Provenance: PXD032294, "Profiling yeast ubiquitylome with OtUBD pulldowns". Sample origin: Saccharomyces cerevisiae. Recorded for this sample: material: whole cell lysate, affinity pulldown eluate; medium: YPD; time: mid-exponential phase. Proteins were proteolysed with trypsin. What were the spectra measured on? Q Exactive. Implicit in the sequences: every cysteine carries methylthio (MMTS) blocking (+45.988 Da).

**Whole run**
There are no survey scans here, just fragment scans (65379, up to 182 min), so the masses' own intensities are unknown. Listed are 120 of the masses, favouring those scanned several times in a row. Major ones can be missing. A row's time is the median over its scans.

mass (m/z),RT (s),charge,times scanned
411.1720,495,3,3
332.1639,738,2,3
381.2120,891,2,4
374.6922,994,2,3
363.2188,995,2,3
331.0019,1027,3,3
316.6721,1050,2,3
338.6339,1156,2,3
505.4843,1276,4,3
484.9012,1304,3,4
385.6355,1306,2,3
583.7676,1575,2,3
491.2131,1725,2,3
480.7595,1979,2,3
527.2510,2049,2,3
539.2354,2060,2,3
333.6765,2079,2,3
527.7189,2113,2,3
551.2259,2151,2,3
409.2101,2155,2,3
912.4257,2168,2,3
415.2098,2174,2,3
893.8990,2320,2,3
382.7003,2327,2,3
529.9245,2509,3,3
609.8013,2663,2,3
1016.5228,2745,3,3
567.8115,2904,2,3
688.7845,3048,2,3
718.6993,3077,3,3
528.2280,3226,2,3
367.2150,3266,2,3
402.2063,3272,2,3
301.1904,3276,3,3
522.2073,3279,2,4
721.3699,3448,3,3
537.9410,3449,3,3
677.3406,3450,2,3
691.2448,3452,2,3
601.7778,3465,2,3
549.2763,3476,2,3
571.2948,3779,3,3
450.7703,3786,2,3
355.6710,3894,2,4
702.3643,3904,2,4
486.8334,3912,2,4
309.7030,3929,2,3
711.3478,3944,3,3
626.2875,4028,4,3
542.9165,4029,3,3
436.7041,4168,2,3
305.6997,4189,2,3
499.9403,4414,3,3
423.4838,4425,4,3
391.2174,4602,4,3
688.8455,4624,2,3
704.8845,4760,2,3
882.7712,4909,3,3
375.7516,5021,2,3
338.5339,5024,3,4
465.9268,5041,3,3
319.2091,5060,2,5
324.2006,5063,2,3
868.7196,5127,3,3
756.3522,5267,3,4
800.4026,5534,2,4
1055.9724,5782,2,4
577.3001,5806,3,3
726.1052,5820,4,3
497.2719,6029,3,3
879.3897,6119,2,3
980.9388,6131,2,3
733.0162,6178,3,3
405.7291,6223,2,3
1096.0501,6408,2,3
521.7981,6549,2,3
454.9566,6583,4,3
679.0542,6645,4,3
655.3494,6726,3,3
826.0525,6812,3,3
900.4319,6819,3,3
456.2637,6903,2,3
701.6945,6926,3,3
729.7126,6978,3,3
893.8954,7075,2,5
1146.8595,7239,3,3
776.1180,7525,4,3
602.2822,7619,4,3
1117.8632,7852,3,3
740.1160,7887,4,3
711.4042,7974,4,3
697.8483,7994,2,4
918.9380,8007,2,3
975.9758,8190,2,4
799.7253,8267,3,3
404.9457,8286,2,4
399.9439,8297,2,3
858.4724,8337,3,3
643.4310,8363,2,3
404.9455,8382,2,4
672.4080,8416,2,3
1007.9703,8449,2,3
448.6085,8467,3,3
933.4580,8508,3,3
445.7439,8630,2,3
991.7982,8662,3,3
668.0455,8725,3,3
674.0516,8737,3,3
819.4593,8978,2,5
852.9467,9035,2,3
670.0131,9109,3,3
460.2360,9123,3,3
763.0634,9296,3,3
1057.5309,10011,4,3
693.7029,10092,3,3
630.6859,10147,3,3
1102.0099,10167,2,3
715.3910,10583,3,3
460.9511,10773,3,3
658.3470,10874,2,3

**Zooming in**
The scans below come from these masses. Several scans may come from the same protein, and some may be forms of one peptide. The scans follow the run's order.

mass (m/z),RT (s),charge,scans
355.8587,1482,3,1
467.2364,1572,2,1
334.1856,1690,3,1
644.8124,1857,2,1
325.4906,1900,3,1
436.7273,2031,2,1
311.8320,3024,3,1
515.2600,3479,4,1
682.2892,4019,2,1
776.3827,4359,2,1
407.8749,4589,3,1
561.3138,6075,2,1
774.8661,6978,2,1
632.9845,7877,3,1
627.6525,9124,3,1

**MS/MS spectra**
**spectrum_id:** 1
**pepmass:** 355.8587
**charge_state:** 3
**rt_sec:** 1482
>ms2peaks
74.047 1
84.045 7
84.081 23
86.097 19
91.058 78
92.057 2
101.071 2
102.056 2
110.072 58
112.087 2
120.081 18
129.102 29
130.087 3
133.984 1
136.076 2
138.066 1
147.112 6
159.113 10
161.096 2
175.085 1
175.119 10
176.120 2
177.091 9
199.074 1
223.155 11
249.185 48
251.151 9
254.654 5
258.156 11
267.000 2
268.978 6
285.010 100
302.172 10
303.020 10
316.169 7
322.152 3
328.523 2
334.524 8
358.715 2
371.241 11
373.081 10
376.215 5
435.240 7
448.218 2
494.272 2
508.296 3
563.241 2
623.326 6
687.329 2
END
Marked peaks: imm K-NH3 84.081, imm L/I 86.097, imm H 110.072, imm R-NH3 112.087, y(1) 175.119, a(2) 223.155, b(2) 251.151, y(2)-CH4SO 258.156, b(5)(2+) 316.169, y(2) 322.152, precursor-CH4SO(3+) 334.524, y(3)-CH4SO 371.241, y(3) 435.240, b(4) 494.272, y(5)-CH4SO 623.326, y(5) 687.329
Proposed peptide: HIKDHLM[Oxidation]R
Match probability: 0.99

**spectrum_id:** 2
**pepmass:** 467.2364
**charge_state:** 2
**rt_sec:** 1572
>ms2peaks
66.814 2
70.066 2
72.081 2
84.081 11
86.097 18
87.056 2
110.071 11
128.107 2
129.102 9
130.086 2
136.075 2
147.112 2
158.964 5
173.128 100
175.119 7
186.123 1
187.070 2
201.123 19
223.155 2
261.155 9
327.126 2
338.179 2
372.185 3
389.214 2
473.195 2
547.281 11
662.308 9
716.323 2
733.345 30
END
Marked peaks: imm K-NH3 84.081, imm L/I 86.097, imm N 87.056, y(1)-H2O 129.102, y(1)-NH3 130.086, y(1) 147.112, a(2) 173.128, internal AD 187.070, b(2) 201.123, y(2) 261.155, y(3)-NH3 372.185, y(3) 389.214, y(5) 547.281, y(6) 662.308, y(7)-NH3 716.323, y(7) 733.345
Proposed peptide: SIADSAQNK
Match probability: 0.99

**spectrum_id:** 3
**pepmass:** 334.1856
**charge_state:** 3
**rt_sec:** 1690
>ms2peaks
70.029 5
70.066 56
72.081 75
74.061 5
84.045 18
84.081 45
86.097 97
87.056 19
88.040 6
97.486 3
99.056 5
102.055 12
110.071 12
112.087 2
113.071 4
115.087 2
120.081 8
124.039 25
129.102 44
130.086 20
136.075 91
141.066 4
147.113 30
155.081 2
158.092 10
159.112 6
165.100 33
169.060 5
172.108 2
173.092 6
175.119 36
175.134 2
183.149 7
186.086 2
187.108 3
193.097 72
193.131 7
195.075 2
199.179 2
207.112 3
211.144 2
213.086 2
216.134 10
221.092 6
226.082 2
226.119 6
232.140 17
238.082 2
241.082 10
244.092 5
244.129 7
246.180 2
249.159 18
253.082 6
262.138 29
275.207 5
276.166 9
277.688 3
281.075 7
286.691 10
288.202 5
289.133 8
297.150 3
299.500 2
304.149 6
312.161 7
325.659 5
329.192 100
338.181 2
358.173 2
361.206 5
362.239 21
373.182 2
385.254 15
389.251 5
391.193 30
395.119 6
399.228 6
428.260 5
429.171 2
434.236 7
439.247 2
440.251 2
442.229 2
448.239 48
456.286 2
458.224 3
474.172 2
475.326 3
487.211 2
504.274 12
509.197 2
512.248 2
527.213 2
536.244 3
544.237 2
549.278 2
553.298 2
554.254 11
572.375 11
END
Marked peaks: imm P 70.066, y(1)(2+) 74.061, imm E-H2O 84.045, imm K-NH3 84.081, imm L/I 86.097, a(1) 87.056, imm E 102.055, y(1)-H2O 129.102, y(1)-NH3 130.086, y(1) 147.113, a(2) 158.092, b(2)-NH3 169.060, b(2) 186.086, y(2) 275.207, y(5)-H2O(2+) 277.688, y(5)(2+) 286.691, y(3) 362.239, y(7)-H2O(2+) 399.228, b(4) 429.171, y(4) 475.326, b(5)-NH3 509.197, y(5) 572.375
Proposed peptide: NAENPISKK
Match probability: 0.99

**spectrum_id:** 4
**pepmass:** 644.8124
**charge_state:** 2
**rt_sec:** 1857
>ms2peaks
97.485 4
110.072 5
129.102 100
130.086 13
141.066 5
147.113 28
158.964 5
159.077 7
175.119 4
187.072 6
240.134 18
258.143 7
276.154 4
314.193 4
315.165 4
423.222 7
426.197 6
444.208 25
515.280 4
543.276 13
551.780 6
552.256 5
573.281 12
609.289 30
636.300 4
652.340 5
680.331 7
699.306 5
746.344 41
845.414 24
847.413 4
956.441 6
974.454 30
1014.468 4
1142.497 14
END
Marked peaks: imm H 110.072, y(1)-H2O 129.102, y(1)-NH3 130.086, y(1) 147.113, a(2) 159.077, b(2) 187.072, y(2)-H2O 258.143, y(2) 276.154, b(3) 315.165, y(3) 423.222, b(4)-H2O 426.197, b(4) 444.208, a(5) 515.280, b(5) 543.276, y(9)(2+) 551.780, y(5) 609.289, precursor-NH3(2+) 636.300, a(6) 652.340, b(6) 680.331, y(6) 746.344, y(7) 845.414, y(8)-H2O 956.441, y(8) 974.454, b(10) 1142.497
Proposed peptide: GEKEVHGEFEK
Match probability: 0.99

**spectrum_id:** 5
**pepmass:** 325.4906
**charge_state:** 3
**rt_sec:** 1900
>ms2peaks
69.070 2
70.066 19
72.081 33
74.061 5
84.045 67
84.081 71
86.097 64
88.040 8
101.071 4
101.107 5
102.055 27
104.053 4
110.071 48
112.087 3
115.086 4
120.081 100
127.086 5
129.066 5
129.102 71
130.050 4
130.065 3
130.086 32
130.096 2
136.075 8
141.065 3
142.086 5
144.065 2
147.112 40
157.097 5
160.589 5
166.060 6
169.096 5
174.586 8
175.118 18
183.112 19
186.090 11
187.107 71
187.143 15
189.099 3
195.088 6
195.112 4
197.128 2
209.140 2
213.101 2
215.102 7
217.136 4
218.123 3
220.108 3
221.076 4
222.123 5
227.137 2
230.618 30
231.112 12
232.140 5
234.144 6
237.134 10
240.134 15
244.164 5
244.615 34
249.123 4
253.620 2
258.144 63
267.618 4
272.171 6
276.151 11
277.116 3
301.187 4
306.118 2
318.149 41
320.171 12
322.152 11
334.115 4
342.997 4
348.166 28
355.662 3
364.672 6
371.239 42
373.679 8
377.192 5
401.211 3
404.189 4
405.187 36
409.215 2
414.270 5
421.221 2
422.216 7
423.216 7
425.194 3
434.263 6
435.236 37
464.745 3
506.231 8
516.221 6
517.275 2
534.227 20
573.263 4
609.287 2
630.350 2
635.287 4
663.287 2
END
Relative to scan 4, the neutral mass is about 314.16 Da lighter. Shared peaks include that scan's y(1), y(2), y(3) and y(5).
Marked peaks: imm V 72.081, y(1)(2+) 74.061, imm E-H2O 84.045, imm K-NH3 84.081, imm K 101.107, a(1) 102.055, imm H 110.071, imm F 120.081, y(1)-H2O 129.102, y(1)-NH3 130.086, y(1) 147.112, b(3)-H2O(2+) 174.586, y(2)-H2O 258.144, b(5)-H2O(2+) 267.618, y(2) 276.151, b(3)-H2O 348.166, y(6)-H2O(2+) 364.672, y(6)(2+) 373.679, b(4)-H2O 405.187, y(3) 423.216, b(5)-H2O 534.227, y(5) 609.287
Proposed peptide: EVHGEFEK
Match probability: 0.98

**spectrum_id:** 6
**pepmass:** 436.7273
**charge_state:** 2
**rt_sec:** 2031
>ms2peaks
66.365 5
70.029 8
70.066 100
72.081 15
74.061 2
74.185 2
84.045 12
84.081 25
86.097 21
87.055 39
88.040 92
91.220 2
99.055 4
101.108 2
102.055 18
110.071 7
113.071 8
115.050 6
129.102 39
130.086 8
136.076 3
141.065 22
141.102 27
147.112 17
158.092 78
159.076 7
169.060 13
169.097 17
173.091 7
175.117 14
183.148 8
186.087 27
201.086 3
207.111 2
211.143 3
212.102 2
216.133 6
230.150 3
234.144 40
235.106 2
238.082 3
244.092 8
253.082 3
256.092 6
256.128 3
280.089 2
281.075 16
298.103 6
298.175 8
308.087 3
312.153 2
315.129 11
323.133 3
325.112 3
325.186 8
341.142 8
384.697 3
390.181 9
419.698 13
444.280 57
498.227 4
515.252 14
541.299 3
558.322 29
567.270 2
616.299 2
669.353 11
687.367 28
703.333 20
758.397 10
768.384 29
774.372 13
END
Relative to scan 3, the neutral mass is about 128.09 Da lighter. The peaks in common include scan 3's b(2) and y(1). Moved by the same mass: scan 3's y(3) to 234.144 (y(2) here), y(5) to 444.280 (y(4) here).
Marked peaks: imm P 70.066, imm E-H2O 84.045, imm K-NH3 84.081, imm L/I 86.097, a(1) 87.055, imm K 101.108, imm E 102.055, y(1)-H2O 129.102, y(1)-NH3 130.086, y(1) 147.112, a(2) 158.092, b(2)-NH3 169.060, internal AE-CO 173.091, internal PI-CO 183.148, b(2) 186.087, internal AE 201.086, internal PI 211.143, internal NP 212.102, y(2)-H2O 216.133, y(2) 234.144, internal EN 244.092, b(3)-NH3 298.103, internal PIS 298.175, b(3) 315.129, internal ENP-H2O 323.133, internal NPI 325.186, internal ENP 341.142, y(4) 444.280, y(5)-NH3 541.299, y(5) 558.322, y(6)-H2O 669.353, y(6) 687.367, y(7) 758.397
Proposed peptide: NAENPISK
Match probability: 0.99

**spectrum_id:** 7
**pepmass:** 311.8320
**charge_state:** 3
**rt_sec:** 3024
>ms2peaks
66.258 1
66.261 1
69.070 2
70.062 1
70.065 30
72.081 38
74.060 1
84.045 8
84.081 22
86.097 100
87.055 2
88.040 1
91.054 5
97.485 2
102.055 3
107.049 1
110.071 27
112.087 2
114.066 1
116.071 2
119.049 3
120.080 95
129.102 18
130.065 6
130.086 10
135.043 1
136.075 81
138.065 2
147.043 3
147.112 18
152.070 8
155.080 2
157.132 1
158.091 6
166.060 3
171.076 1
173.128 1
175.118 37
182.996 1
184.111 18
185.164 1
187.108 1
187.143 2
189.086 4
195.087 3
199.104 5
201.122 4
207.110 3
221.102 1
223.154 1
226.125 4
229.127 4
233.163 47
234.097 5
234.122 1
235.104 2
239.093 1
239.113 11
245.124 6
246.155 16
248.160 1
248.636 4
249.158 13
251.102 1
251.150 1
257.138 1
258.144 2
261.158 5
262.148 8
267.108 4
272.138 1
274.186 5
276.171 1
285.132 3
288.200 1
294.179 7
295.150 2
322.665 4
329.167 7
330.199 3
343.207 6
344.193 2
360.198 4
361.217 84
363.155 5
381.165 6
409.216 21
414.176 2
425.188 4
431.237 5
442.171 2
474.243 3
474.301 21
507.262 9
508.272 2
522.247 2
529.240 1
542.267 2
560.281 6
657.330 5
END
Marked peaks: imm P 70.065, y(1)(2+) 74.060, imm E-H2O 84.045, imm K-NH3 84.081, imm L/I 86.097, imm E 102.055, imm H 110.071, imm F 120.080, y(1)-H2O 129.102, y(1)-NH3 130.086, imm Y 136.075, y(1) 147.112, internal EH-CO 239.113, a(2) 249.158, internal HF-CO 257.138, internal EH 267.108, y(2)-H2O 276.171, internal HF 285.132, y(2) 294.179, y(5)(2+) 329.167, internal EHF 414.176, y(3) 431.237, y(4)-H2O 542.267, y(4) 560.281, y(5) 657.330
Proposed peptide: LYPEHFK
Match probability: 0.98

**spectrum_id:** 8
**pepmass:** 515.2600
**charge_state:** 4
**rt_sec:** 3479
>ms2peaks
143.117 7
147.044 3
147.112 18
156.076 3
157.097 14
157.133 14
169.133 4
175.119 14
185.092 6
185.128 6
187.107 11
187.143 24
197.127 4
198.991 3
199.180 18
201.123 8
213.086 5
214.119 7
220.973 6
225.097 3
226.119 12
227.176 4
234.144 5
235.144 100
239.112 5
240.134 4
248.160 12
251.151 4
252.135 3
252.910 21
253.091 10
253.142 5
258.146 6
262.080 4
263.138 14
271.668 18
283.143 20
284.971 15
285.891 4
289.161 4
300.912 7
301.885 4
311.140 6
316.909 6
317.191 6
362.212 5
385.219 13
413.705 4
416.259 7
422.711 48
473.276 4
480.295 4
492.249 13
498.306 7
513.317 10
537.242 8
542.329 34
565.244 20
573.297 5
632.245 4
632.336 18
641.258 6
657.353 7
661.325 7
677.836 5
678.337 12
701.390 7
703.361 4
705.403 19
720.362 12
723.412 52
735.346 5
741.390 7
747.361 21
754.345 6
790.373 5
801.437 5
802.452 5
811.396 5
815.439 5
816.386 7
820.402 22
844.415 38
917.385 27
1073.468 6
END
Marked peaks: y(1) 147.112, internal GVG 214.119, a(2) 235.144, y(2) 248.160, b(2) 263.138, y(6)(2+) 362.212, y(3) 385.219, y(4)-H2O 480.295, y(4) 498.306, y(11)(2+) 677.836, y(6)-H2O 705.403, y(6) 723.412, y(12)(2+) 735.346, y(14)-H2O(2+) 811.396, y(14)(2+) 820.402
Proposed peptide: YVGVGLDHQNHDPQLHTK
Match probability: 0.99

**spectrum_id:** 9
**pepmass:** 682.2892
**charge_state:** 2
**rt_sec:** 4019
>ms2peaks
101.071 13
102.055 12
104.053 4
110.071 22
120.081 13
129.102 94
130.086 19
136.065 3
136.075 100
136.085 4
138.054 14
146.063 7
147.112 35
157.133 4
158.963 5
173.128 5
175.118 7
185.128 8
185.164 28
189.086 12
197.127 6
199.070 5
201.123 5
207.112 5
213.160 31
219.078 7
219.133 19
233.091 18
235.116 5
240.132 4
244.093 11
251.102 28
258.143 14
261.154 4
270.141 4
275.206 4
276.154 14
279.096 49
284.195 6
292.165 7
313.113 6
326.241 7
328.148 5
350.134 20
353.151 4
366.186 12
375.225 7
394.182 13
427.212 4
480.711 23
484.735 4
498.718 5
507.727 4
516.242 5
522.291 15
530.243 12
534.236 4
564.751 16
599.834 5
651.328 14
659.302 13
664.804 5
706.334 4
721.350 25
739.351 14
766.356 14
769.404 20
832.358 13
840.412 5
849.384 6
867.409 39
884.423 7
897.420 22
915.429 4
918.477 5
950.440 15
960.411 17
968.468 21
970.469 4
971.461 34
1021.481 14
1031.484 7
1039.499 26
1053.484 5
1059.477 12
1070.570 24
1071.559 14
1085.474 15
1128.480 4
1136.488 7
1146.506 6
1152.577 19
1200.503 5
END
Marked peaks: imm E 102.055, imm M 104.053, imm F 120.081, y(1)-H2O 129.102, y(1)-NH3 130.086, imm Y 136.075, y(1) 147.112, a(2) 251.102, y(2)-H2O 258.143, y(2) 276.154, b(2) 279.096, b(3) 350.134, y(3) 375.225, y(8)-H2O(2+) 498.718, y(8)(2+) 507.727, y(4) 522.291, y(9)-H2O(2+) 534.236, y(5) 651.328, y(6) 766.356, y(7)-H2O 849.384, y(7) 867.409, y(8)-CH4SO 950.440, y(9)-CH4SO 1021.481, y(9) 1085.474, y(10) 1200.503
Proposed peptide: YDAM[Oxidation]TDEFVEK
Match probability: 0.99

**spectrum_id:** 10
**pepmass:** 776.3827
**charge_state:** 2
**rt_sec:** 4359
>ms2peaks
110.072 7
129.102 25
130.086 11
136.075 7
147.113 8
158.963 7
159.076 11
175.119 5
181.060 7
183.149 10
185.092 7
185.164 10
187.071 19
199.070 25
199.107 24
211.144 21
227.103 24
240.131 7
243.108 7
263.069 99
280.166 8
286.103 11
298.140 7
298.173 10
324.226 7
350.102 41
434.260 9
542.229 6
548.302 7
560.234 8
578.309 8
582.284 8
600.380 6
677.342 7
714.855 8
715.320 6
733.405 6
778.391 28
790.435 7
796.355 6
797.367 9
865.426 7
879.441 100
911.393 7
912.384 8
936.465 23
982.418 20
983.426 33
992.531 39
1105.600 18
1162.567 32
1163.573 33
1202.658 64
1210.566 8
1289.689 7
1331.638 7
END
Marked peaks: y(1)-H2O 129.102, y(1)-NH3 130.086, y(1) 147.113, internal PL-CO 183.149, internal SP 185.092, b(2)-CH4SO 199.070, internal PL 211.144, b(2) 263.069, internal SPL-H2O 280.166, b(3)-CH4SO 286.103, internal SPL 298.173, internal PLI 324.226, b(3) 350.102, y(4) 434.260, b(5)-H2O 542.229, y(5) 548.302, b(5) 560.234, y(6) 677.342, y(7) 778.391, y(8) 879.441, y(9) 992.531, y(10) 1105.600, y(11) 1202.658, y(12) 1289.689
Proposed peptide: M[Oxidation]DSPLITTENSTVK
Match probability: 0.99

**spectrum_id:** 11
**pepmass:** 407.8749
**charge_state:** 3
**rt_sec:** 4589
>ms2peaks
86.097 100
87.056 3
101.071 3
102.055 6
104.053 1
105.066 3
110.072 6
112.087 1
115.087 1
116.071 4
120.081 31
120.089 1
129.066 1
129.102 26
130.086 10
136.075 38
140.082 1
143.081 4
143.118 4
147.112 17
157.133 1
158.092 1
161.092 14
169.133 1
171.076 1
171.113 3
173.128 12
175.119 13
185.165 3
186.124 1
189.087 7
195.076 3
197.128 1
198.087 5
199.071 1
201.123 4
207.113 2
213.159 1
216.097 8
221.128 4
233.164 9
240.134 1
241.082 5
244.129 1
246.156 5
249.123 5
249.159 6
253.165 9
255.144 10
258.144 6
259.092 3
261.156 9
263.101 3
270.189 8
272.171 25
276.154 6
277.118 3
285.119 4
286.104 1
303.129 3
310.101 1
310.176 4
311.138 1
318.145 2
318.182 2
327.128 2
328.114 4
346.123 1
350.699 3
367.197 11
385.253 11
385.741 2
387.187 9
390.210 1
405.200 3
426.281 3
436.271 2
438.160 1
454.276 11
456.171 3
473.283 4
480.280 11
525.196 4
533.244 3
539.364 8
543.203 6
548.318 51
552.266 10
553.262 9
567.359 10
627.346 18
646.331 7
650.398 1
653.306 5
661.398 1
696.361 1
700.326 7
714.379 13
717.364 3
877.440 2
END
Marked peaks: imm L/I 86.097, imm Q 101.071, a(1) 102.055, imm R-NH3 112.087, imm Y 136.075, y(1)-NH3 158.092, y(1) 175.119, b(2)-H2O 241.082, y(2)-NH3 255.144, b(2) 259.092, y(2) 272.171, internal SQS-H2O 285.119, internal SQS 303.129, b(3)-H2O 328.114, b(3) 346.123, y(3) 385.253, b(4)-H2O 456.171, b(5)-H2O 543.203, y(4) 548.318, y(5) 661.398
Proposed peptide: EESQSIYIPR
Match probability: 0.99

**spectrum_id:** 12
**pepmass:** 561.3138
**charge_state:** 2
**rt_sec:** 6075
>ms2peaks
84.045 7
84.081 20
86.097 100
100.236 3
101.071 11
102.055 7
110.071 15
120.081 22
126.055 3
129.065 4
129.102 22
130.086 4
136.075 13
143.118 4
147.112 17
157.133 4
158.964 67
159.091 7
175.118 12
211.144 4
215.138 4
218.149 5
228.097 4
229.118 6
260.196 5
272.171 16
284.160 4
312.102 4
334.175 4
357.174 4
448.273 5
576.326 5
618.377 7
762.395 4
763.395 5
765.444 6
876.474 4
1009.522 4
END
Marked peaks: imm Q-NH3 84.045, imm K-NH3 84.081, imm L/I 86.097, imm Q 101.071, imm F 120.081, y(1)-H2O 129.102, y(1)-NH3 130.086, y(1) 147.112, internal TL 215.138, b(2) 229.118, y(2) 260.196, b(3) 357.174, y(4) 448.273, y(6) 618.377, y(7) 765.444, y(8)-NH3 876.474
Proposed peptide: IDQFGISTLK
Match probability: 0.99

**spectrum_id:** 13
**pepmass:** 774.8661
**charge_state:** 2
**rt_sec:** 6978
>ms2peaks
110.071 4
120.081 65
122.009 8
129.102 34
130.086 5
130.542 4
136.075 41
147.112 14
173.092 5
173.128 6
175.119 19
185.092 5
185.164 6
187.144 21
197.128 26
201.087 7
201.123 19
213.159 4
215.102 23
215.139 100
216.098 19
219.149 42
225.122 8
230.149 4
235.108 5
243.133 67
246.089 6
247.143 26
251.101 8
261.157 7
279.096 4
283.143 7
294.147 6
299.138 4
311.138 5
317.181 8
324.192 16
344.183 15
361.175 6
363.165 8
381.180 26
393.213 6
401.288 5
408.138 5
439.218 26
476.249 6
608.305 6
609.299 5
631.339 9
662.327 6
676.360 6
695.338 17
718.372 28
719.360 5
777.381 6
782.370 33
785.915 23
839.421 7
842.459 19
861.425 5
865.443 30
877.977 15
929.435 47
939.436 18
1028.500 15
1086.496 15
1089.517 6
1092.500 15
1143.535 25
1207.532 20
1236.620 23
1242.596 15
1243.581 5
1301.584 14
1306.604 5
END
Marked peaks: imm F 120.081, y(1)-H2O 129.102, y(1)-NH3 130.086, imm Y 136.075, y(1) 147.112, internal IS-CO 173.128, internal LV-CO 185.164, internal IS 201.123, internal LV 213.159, internal VD 215.102, a(2) 215.139, b(2)-H2O 225.122, y(2)-CH4SO 230.149, internal FS 235.108, b(2) 243.133, internal DY-CO 251.101, internal DY 279.096, internal YF-CO 283.143, y(2) 294.147, internal YF 311.138, y(3)-CH4SO 317.181, b(3)-H2O 324.192, y(3)-H2O 363.165, y(3) 381.180, b(4)-H2O 439.218, y(4)-H2O 476.249, y(5) 608.305, y(6)-CH4SO 631.339, y(6) 695.338, y(7)-CH4SO 718.372, y(7) 782.370, y(8)-CH4SO 865.443, y(8) 929.435, y(9)-CH4SO 1028.500, y(9) 1092.500, y(10)-CH4SO 1143.535, y(10) 1207.532, y(11)-CH4SO 1242.596, y(11) 1306.604
Proposed peptide: ELVDYFSSNISM[Oxidation]K
Match probability: 0.99

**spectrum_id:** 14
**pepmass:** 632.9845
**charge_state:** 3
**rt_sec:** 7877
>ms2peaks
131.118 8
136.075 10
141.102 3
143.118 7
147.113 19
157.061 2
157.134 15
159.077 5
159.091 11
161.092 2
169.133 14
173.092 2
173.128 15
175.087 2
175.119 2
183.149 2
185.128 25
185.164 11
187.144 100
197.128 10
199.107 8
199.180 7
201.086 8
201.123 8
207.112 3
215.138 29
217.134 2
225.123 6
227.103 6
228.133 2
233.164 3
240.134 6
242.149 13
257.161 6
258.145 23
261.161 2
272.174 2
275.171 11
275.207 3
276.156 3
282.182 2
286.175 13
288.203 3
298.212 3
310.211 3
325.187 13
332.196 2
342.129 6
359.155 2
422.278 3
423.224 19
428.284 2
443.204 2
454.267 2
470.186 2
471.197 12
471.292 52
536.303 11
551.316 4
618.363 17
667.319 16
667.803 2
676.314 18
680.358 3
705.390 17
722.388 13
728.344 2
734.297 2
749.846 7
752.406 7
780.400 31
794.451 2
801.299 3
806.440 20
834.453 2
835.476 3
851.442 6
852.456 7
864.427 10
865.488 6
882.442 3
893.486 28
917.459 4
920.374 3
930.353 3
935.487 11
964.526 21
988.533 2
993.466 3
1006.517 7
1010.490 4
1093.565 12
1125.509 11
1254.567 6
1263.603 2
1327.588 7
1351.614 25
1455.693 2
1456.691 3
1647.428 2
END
Marked peaks: y(1) 147.113, imm W 159.091, b(2)-NH3 225.123, b(2) 242.149, y(2)-H2O 258.145, y(2) 276.156, b(3)-H2O 325.187, y(3) 423.224, y(4) 536.303, y(5) 722.388, y(11)(2+) 728.344, y(6) 835.476, y(10) 1327.588, y(11) 1455.693, y(11) isotope 1456.691
Proposed peptide: IQTVKDDDM[Oxidation]LWIFEK
Match probability: 0.99

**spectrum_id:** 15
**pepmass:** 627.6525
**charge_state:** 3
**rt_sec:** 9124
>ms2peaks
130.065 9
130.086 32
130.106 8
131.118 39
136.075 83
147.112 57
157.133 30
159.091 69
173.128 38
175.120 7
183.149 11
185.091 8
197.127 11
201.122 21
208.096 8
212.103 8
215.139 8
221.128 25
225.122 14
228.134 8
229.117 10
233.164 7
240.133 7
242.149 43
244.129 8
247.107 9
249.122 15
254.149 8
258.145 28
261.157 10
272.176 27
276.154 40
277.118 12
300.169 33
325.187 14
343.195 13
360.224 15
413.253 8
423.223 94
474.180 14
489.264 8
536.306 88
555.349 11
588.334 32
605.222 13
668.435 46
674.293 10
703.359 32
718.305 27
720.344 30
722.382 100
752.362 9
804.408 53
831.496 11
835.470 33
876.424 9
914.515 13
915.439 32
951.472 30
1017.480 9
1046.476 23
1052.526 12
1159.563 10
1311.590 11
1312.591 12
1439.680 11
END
Compared with scan 14, the neutral mass is about 16.00 Da lighter. Shared peaks include that scan's b(2), y(1), y(2), y(3), y(4), y(5) and y(6). Shifted by that mass, divided by the ion's charge: that scan's y(10) to 1311.590, y(11) to 1439.680, y(11)(2+) to 720.344.
Marked peaks: y(1)-NH3 130.086, y(1) 147.112, imm W 159.091, internal TV-CO 173.128, internal TV 201.122, b(2)-NH3 225.122, internal IF-CO 233.164, b(2) 242.149, internal KD 244.129, internal FE-CO 249.122, y(2)-H2O 258.145, internal IF 261.157, internal LW-CO 272.176, y(2) 276.154, internal FE 277.118, internal LW 300.169, b(3)-H2O 325.187, b(3) 343.195, internal LWI 413.253, y(3) 423.223, internal KDDD 474.180, y(4) 536.306, y(11)(2+) 720.344, y(5) 722.382, y(6) 835.470, b(8) 915.439, b(9) 1046.476, b(10) 1159.563, y(10) 1311.590, y(10) isotope 1312.591, y(11) 1439.680
Proposed peptide: IQTVKDDDMLWIFEK
Match probability: 0.99

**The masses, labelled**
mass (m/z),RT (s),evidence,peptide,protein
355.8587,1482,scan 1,HIKDHLM[Oxidation]R,REB1
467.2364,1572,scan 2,SIADSAQNK,MON2
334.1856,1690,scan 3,NAENPISKK,VTC4
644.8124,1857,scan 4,GEKEVHGEFEK,VMA1
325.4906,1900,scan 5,EVHGEFEK,VMA1
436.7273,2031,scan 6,NAENPISK,VTC4
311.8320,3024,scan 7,LYPEHFK,MON2
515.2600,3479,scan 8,YVGVGLDHQNHDPQLHTK,REB1
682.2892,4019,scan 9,YDAM[Oxidation]TDEFVEK,MON2
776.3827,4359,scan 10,M[Oxidation]DSPLITTENSTVK,MON2
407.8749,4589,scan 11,EESQSIYIPR,VMA1
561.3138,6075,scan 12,IDQFGISTLK,MON2
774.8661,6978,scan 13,ELVDYFSSNISM[Oxidation]K,REB1
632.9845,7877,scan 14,IQTVKDDDM[Oxidation]LWIFEK,REB1
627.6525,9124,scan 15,IQTVKDDDMLWIFEK,REB1

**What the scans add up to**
- Scans 1, 8, 13, 14 and 15: 4 peptides of DNA-binding protein REB1 (REB1, P21538). These scans cover residues 22-39, 285-292, 725-739 and 795-807 of its 810 residues.
- Scans 2, 7, 9, 10 and 12: 5 peptides of Protein MON2 (MON2, P48563). These scans cover residues 396-409, 582-590, 1105-1111, 1214-1224 and 1329-1338 of its 1636 residues.
- Scans 3 and 6: 2 peptides of Vacuolar transporter chaperone complex subunit 4 (VTC4, P47075). These scans cover residues 567-575 of its 721 residues.
- Scans 4, 5 and 11: 3 peptides of V-type proton ATPase catalytic subunit A (VMA1, P17255). These scans cover residues 118-127 and 1047-1057 of its 1071 residues.